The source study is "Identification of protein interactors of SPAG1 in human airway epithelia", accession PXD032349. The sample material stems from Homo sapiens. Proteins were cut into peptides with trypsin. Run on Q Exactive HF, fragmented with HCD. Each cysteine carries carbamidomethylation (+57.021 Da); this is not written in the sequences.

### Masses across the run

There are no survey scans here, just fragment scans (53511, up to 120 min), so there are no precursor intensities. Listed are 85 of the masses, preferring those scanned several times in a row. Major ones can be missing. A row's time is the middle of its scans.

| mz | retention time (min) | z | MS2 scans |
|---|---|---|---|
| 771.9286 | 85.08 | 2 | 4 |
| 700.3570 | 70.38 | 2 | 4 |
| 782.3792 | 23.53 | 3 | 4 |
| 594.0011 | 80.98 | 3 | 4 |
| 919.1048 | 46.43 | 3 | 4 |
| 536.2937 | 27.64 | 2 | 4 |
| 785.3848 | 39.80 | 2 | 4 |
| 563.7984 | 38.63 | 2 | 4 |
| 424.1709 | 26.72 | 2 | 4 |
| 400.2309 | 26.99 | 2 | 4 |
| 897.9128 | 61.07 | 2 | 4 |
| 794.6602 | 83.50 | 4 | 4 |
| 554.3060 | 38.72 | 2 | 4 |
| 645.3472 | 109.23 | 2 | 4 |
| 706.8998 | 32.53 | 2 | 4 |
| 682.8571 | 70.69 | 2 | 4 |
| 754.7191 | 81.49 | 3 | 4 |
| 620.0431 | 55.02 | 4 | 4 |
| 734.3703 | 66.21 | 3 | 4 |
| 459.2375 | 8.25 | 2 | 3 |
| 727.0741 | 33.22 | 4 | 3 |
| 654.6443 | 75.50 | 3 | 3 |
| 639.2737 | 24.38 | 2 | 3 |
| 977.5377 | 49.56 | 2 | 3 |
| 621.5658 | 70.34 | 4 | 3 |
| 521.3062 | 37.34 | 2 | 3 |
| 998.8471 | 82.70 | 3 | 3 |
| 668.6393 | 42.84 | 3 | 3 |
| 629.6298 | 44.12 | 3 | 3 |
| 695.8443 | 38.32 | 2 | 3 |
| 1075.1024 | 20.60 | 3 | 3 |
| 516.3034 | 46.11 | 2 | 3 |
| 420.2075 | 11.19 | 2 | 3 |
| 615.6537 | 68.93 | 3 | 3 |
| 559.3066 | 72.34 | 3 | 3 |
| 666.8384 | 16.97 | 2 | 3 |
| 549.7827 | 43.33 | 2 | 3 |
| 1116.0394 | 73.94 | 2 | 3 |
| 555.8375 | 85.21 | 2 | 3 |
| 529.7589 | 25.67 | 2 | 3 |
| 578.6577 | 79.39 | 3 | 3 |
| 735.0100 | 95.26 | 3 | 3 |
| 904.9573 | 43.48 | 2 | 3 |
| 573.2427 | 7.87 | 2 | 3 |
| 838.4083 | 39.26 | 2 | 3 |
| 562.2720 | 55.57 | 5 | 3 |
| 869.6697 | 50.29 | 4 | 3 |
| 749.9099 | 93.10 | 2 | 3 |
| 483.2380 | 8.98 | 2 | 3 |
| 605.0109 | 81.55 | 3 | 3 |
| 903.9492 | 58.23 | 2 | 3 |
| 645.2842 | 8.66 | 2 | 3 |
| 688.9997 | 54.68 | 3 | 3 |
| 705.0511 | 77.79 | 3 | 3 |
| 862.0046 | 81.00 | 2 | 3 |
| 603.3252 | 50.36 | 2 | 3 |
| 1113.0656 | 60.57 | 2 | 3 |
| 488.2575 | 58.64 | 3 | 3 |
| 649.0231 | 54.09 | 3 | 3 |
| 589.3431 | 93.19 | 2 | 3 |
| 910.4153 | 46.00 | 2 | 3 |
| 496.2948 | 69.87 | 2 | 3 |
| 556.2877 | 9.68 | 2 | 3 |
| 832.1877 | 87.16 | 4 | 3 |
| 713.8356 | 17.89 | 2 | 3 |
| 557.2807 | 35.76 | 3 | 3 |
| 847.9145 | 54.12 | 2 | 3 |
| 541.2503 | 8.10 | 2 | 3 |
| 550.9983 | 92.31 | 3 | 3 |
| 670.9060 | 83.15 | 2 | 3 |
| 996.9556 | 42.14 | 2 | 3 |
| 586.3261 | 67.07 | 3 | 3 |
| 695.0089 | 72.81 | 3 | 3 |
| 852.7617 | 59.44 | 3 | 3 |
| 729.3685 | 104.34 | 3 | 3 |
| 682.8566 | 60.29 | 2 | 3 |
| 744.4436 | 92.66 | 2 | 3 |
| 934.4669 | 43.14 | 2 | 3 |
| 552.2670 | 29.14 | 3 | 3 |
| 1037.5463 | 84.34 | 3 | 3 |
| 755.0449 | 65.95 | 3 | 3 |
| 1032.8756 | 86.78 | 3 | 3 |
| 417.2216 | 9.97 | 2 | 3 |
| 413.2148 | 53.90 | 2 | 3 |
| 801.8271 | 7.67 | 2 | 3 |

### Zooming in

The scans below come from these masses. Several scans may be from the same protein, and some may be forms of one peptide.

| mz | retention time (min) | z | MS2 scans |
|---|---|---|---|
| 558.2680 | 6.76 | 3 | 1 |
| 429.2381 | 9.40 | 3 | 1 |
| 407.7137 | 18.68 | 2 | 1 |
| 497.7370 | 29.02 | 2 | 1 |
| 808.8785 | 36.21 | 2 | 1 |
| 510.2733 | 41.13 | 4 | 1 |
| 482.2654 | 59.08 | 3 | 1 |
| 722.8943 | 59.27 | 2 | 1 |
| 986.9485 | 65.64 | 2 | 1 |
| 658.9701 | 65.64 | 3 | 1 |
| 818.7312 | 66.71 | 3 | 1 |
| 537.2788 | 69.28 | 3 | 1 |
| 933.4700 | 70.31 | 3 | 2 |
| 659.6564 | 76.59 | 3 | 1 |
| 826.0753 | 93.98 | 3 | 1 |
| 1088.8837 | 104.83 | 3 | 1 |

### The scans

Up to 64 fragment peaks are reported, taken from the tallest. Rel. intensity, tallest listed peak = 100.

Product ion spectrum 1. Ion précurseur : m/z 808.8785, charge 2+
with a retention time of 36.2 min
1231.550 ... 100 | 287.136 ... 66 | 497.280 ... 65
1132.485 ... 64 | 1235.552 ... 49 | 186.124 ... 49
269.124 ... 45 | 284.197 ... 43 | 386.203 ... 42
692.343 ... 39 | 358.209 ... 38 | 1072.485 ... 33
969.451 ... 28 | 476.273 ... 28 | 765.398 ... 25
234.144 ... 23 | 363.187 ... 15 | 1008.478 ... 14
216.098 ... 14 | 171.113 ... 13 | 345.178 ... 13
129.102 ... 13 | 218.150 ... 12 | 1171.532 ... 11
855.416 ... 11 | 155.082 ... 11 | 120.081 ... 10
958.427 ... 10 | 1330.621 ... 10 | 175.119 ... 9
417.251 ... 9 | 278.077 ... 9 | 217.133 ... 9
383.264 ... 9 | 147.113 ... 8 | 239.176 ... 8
Fragment matches: 147.113 (y(1)+), 234.144 (y(2)+), 363.187 (y(3)+), 476.273 (y(4)+), 692.343 (y(6)+), 855.416 (y(7)+), 969.451 (y(8)+), 1132.485 (y(9)+), 1231.550 (y(10)+), 1330.621 (y(11)+), 287.136 (b(3)+), 386.203 (b(4)+), 129.102 (y(1)-H2O+), 345.178 (y(3)-H2O+), 155.082 (b(2)-H2O+), 269.124 (b(3)-H2O+), 358.209 (a(4)+), 216.098 (TN internal)
Match: ATNVVM[Dioxidation]NYSEIESK - 90%

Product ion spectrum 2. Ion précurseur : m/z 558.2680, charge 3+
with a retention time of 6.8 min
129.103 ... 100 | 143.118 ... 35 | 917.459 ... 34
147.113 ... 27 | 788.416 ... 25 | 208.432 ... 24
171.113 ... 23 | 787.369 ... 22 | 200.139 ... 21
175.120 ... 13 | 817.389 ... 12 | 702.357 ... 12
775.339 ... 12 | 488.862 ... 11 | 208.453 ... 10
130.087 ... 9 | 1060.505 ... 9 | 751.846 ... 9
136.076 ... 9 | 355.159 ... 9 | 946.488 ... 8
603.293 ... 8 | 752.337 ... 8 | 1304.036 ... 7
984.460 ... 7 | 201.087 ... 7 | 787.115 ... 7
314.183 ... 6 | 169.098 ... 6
Fragment matches: 175.120 (y(1)+), 702.357 (y(6)+), 817.389 (y(7)+), 1060.505 (y(9)+), 751.846 (y(13)++), 787.369 (y(14)++), 171.113 (b(2)+), 143.118 (a(2)+)
Match: VAAENQDKDGDQNLR - 90%

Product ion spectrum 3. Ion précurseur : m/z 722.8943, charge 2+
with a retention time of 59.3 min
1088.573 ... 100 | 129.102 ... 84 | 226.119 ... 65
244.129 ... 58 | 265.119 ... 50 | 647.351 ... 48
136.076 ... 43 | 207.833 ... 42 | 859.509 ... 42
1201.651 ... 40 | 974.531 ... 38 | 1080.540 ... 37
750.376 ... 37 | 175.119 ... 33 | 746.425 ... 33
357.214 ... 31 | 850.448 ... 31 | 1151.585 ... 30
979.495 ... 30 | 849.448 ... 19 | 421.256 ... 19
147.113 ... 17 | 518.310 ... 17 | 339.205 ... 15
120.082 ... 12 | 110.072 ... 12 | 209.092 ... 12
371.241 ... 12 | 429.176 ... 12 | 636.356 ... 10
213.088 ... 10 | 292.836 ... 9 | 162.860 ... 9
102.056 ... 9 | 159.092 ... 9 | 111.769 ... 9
Fragment matches: 175.119 (y(1)+), 371.241 (y(3)+), 518.310 (y(4)+), 647.351 (y(5)+), 746.425 (y(6)+), 859.509 (y(7)+), 974.531 (y(8)+), 1088.573 (y(9)+), 1201.651 (y(10)+), 244.129 (b(2)+), 357.214 (b(3)+), 226.119 (b(2)-H2O+), 339.205 (b(3)-H2O+), 102.056 (immonium E), 120.082 (immonium F)
Match: DKINDLVEFPVR - 99%

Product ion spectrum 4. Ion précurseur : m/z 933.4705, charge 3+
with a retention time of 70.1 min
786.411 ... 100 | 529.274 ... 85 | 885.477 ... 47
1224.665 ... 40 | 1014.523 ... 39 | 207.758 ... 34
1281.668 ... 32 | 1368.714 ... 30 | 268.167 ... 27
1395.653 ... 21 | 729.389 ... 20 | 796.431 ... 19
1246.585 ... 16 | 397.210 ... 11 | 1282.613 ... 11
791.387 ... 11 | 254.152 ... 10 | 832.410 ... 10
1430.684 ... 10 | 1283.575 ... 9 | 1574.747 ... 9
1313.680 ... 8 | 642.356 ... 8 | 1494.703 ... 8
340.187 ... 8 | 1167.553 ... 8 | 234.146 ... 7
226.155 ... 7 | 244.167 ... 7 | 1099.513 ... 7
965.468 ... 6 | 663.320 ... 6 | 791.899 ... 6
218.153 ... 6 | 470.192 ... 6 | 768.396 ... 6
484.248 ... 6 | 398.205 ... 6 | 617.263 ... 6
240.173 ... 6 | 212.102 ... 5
Fragment matches: 529.274 (y(5)+), 642.356 (y(6)+), 729.389 (y(7)+), 786.411 (y(8)+), 885.477 (y(9)+), 1014.523 (y(10)+), 1224.665 (y(12)+), 1281.668 (y(13)+), 1368.714 (y(14)+), 254.152 (b(3)+), 796.431 (b(9)+), 1099.513 (b(12)+), 1246.585 (b(13)+), 1430.684 (b(15)+), 1574.747 (b(17)+), 768.396 (y(8)-H2O+), 1313.680 (y(27)-H2O++), 226.155 (a(3)+), 268.167 (GPI internal), 340.187 (PIE internal), 397.210 (GPIE internal)
Match: GPVPSTSGISSEM[Oxidation]LASGPIEVGSLPAGER - 90%

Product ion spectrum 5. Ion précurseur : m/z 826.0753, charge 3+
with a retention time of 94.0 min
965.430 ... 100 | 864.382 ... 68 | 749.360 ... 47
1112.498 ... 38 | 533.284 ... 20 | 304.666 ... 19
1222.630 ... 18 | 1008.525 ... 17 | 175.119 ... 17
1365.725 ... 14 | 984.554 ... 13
Fragment matches: 175.119 (y(1)+), 533.284 (y(4)+), 749.360 (y(6)+), 864.382 (y(7)+), 965.430 (y(8)+), 1112.498 (y(9)+), 1008.525 (b(10)+), 1222.630 (b(12)+)
Match: VGVGPLQLEDVDAAFTDTDCVVR - 90%

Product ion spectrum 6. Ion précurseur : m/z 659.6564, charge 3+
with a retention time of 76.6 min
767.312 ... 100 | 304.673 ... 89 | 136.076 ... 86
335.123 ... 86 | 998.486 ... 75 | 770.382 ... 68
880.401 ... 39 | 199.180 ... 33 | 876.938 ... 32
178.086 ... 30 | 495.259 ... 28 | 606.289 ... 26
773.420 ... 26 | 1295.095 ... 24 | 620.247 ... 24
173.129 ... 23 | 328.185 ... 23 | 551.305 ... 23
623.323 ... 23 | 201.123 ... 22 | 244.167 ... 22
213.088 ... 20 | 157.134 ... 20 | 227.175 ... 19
Fragment matches: 495.259 (y(4)+), 623.323 (y(5)+), 770.382 (y(6)+), 998.486 (y(8)+), 620.247 (b(5)+), 767.312 (b(6)+), 880.401 (b(7)+), 606.289 (y(5)-NH3+), 328.185 (IVD internal), 136.076 (immonium Y)
Match: M[Oxidation]RNDSFIVDLFQGQYK - 90%

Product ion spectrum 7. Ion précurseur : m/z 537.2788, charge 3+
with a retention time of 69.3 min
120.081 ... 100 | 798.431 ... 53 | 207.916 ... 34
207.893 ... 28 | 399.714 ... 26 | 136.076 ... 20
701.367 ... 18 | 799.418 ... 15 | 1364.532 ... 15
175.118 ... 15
Fragment matches: 175.118 (y(1)+), 701.367 (y(6)+), 798.431 (y(7)+), 399.714 (y(7)++), 120.081 (immonium F), 136.076 (immonium Y)
Match: YSVSVFQPPFQPGR selected as M+1 - 60% or other - 40%

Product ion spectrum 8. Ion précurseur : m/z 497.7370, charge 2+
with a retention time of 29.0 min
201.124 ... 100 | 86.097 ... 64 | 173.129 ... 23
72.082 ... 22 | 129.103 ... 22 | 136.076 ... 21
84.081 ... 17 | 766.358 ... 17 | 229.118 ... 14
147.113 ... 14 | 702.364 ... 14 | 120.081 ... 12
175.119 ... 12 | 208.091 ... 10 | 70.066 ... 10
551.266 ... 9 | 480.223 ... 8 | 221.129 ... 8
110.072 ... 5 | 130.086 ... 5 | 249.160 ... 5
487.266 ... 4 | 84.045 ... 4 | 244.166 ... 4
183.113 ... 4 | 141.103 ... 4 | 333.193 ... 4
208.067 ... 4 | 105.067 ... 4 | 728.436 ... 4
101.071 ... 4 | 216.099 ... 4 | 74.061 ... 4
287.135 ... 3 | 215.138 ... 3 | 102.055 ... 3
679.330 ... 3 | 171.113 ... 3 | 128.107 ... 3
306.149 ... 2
Fragment matches: 147.113 (y(1)+), 333.193 (y(2)+), 480.223 (y(3)+), 551.266 (y(4)+), 679.330 (y(5)+), 766.358 (y(6)+), 229.118 (b(2)+), 129.103 (y(1)-H2O+), 130.086 (y(1)-NH3+), 487.266 (y(4)-CH4SO+), 201.124 (a(2)+), 216.099 (SQ internal), 287.135 (SQA internal), 84.045 (immonium Q-NH3), 84.081 (immonium K-NH3), 86.097 (immonium L/I), 101.071 (immonium Q)
Match: DLSQAM[Oxidation]WK - 99%

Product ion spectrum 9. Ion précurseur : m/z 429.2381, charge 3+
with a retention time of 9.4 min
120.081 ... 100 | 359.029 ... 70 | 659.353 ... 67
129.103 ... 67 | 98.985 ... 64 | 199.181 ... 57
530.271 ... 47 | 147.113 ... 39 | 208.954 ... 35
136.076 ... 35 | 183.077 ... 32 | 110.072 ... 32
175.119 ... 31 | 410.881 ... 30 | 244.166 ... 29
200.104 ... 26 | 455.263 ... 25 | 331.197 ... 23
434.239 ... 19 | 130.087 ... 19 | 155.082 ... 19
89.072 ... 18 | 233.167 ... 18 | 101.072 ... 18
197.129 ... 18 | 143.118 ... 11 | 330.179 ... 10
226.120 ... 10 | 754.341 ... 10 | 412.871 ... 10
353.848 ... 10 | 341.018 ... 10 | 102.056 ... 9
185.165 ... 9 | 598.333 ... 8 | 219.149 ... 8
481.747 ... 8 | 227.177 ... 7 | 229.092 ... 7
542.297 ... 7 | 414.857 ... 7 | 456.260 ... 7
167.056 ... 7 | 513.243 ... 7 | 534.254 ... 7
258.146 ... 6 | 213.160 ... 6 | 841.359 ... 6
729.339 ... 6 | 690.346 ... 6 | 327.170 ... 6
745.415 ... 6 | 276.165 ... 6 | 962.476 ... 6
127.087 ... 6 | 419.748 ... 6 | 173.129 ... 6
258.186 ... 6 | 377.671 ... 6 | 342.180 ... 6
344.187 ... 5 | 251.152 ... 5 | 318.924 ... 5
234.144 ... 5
Fragment matches: 147.113 (y(1)+), 234.144 (y(2)+), 331.197 (y(3)+), 962.476 (y(9)+), 481.747 (y(9)++), 530.271 (y(10)++), 353.848 (y(10)+++), 227.177 (b(2)+), 129.103 (y(1)-H2O+), 130.087 (y(1)-NH3+), 199.181 (a(2)+), 102.056 (immonium E)
Match: IIPGSKEETPSK - 90%

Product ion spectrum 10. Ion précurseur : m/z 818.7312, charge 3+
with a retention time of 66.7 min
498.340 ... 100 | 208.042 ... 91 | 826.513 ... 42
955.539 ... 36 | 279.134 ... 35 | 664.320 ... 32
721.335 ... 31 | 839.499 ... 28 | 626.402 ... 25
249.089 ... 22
Fragment matches: 498.340 (y(4)+), 626.402 (y(5)+), 826.513 (y(7)+), 955.539 (y(8)+), 249.089 (b(2)+)
Match: M[Oxidation]TFYGHFVAGEDQESIQPLLR - 90%

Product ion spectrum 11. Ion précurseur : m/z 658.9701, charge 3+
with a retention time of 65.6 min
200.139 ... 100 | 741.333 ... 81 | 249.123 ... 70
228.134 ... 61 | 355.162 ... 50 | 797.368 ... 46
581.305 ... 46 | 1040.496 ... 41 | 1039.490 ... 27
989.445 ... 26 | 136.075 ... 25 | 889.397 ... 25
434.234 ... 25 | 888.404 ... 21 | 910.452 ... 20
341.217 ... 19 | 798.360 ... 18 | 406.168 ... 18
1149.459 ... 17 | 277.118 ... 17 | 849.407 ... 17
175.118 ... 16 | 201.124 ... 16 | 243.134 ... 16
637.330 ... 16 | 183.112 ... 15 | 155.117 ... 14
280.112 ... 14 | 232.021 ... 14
Fragment matches: 175.118 (y(1)+), 434.234 (y(4)+), 581.305 (y(5)+), 741.333 (y(6)+), 888.404 (y(7)+), 989.445 (y(8)+), 228.134 (b(2)+), 341.217 (b(3)+), 200.139 (a(2)+), 243.134 (IE internal), 249.123 (TF internal), 355.162 (PEQ internal)
Match: NLIEPEQCTFCFTASR selected as M+2 - 99%

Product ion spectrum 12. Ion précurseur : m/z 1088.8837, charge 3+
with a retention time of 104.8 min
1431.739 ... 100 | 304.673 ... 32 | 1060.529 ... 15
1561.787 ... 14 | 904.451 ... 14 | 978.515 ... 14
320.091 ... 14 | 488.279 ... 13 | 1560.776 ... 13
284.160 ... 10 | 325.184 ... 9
Fragment matches: 488.279 (y(4)+), 978.515 (y(8)+), 1431.739 (y(12)+), 1560.776 (y(13)+), 1060.529 (b(10)+), 284.160 (b(3)-H2O+), 320.091 (GDM[Oxidation] internal), 325.184 (PLN internal), 1561.787 (y(13)+ 13C)
Match: TSLLDNM[Oxidation]IGVGDM[Oxidation]VLLEPLNEETFINNLK - 60% or other - 40%

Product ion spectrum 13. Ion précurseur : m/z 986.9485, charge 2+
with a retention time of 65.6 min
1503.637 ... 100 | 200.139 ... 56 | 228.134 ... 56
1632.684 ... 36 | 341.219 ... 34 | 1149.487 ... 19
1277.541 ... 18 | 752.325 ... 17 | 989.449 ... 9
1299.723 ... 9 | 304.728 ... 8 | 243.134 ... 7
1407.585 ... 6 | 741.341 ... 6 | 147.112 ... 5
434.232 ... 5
Fragment matches: 434.232 (y(4)+), 741.341 (y(6)+), 989.449 (y(8)+), 1149.487 (y(9)+), 1277.541 (y(10)+), 1503.637 (y(12)+), 752.325 (y(12)++), 1632.684 (y(13)+), 228.134 (b(2)+), 341.219 (b(3)+), 200.139 (a(2)+), 243.134 (IE internal)
Match: NLIEPEQCTFCFTASR - 99%

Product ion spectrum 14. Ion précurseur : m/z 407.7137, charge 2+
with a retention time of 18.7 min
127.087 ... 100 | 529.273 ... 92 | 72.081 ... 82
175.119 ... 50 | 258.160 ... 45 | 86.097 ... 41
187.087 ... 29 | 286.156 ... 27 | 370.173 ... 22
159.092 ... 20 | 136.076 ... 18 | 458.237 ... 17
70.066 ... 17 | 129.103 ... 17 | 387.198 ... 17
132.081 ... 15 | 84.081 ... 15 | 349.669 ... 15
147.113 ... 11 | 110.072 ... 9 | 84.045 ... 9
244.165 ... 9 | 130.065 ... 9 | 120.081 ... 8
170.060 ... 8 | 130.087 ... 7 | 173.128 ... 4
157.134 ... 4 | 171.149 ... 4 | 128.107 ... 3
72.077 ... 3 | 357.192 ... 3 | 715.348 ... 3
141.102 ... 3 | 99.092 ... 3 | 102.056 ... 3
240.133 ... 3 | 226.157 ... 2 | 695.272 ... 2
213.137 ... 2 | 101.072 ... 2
Fragment matches: 175.119 (y(1)+), 387.198 (y(3)+), 458.237 (y(4)+), 529.273 (y(5)+), 715.348 (y(6)+), 286.156 (b(2)+), 357.192 (b(3)+), 370.173 (y(3)-NH3+), 349.669 (y(6)-NH3++), 258.160 (a(2)+), 240.133 (AAP internal), 70.066 (immonium P), 72.081 (immonium V), 159.092 (immonium W)
Match: VWAAPDR - 99%

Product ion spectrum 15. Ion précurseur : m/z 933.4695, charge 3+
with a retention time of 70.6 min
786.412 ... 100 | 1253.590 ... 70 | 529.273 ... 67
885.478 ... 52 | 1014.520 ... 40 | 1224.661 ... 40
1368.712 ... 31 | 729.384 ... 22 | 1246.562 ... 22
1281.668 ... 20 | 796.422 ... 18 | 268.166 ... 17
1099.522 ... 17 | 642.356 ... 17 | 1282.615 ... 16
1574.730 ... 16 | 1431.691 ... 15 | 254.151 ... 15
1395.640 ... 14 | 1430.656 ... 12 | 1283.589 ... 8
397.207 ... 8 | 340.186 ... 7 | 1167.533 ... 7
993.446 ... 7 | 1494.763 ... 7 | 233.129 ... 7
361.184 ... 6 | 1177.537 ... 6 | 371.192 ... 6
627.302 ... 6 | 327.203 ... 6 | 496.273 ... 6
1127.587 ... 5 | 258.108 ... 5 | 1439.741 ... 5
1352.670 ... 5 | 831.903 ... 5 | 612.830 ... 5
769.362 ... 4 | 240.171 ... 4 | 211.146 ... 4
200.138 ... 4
Same precursor as scan 4. Recurring here: that scan's y(6)+, y(7)+, y(8)+, y(9)+, y(10)+, y(12)+, y(13)+ and y(14)+.
Fragment matches: 361.184 (y(3)+), 529.273 (y(5)+), 642.356 (y(6)+), 729.384 (y(7)+), 786.412 (y(8)+), 885.478 (y(9)+), 1014.520 (y(10)+), 1127.587 (y(11)+), 1224.661 (y(12)+), 612.830 (y(12)++), 1281.668 (y(13)+), 1368.712 (y(14)+), 1439.741 (y(15)+), 254.151 (b(3)+), 796.422 (b(9)+), 1099.522 (b(12)+), 1246.562 (b(13)+), 1430.656 (b(15)+), 1574.730 (b(17)+), 211.146 (PI internal), 258.108 (AGE internal), 268.166 (GPI internal), 340.186 (PIE internal), 397.207 (GPIE internal), 496.273 (PIEVG internal)
Match: GPVPSTSGISSEM[Oxidation]LASGPIEVGSLPAGER - 99%

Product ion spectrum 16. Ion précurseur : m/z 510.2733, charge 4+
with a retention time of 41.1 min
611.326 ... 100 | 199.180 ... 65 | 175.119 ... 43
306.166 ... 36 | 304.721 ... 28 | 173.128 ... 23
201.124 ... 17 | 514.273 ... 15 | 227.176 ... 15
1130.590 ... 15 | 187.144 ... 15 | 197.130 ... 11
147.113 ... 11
Fragment matches: 175.119 (y(1)+), 514.273 (y(4)+), 611.326 (y(5)+), 306.166 (y(5)++), 1130.590 (y(10)+), 227.176 (b(2)+), 199.180 (a(2)+), 173.128 (IS-CO internal), 197.130 (VP internal), 201.124 (IS internal)
Match: LLISDTQHYGVTVPHTTR - 90%

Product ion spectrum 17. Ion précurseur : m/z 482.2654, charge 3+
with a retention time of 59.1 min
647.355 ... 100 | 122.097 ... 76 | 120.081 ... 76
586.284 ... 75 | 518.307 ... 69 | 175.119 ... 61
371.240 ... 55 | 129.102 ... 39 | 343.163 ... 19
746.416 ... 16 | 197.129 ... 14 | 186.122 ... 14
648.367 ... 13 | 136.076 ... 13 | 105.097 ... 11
The same neutral mass as scan 3, in a different charge state and at about the same time. Shared peaks include scan 3's y(1)+, y(3)+, y(4)+, y(5)+ and y(6)+.
Fragment matches: 175.119 (y(1)+), 371.240 (y(3)+), 186.122 (y(3)++), 518.307 (y(4)+), 647.355 (y(5)+), 746.416 (y(6)+), 586.284 (b(5)+), 197.129 (PV internal), 343.163 (IND internal), 120.081 (immonium F)
Match: DKINDLVEFPVR - 99%

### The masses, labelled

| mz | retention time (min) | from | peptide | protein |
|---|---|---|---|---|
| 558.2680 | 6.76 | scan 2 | VAAENQDKDGDQNLR | SPEF2 |
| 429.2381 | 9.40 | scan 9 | IIPGSKEETPSK | MPP7 |
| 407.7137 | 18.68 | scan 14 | VWAAPDR | USP19 |
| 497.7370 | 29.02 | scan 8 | DLSQAM[Oxidation]WK | MYO1B |
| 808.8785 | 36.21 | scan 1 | ATNVVM[Dioxidation]NYSEIESK | CLINT1 |
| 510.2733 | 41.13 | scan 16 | LLISDTQHYGVTVPHTTR | MPP7 |
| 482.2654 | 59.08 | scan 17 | DKINDLVEFPVR | USP19 |
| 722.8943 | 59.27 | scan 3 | DKINDLVEFPVR | USP19 |
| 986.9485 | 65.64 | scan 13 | NLIEPEQCTFCFTASR | USP19 |
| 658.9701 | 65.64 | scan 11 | NLIEPEQCTFCFTASR selected as M+2 | USP19 |
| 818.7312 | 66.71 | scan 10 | M[Oxidation]TFYGHFVAGEDQESIQPLLR | PRODH |
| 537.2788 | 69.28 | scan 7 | YSVSVFQPPFQPGR selected as M+1 (uncertain) | USP19, if the peptide is right |
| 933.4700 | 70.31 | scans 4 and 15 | GPVPSTSGISSEM[Oxidation]LASGPIEVGSLPAGER | USP19 |
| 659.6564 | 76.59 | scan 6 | M[Oxidation]RNDSFIVDLFQGQYK | USP19 |
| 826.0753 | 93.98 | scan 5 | VGVGPLQLEDVDAAFTDTDCVVR | USP19 |
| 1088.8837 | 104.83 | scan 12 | TSLLDNM[Oxidation]IGVGDM[Oxidation]VLLEPLNEETFINNLK (uncertain) | MYO1B, if the peptide is right |

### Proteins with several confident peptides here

- Scans 3, 4, 5, 6, 11, 13, 14, 15 and 17: 6 peptides of Ubiquitin carboxyl-terminal hydrolase 19 (USP19, O94966). These scans cover residues 133-155, 352-367, 636-651, 929-964 and 1119-1130 of its 1318 residues. Scan 7 may belong here too.
- Scans 9 and 16: 2 peptides of MAGUK p55 subfamily member 7 (MPP7, Q5T2T1). These scans cover residues 216-227 and 388-405 of its 576 residues.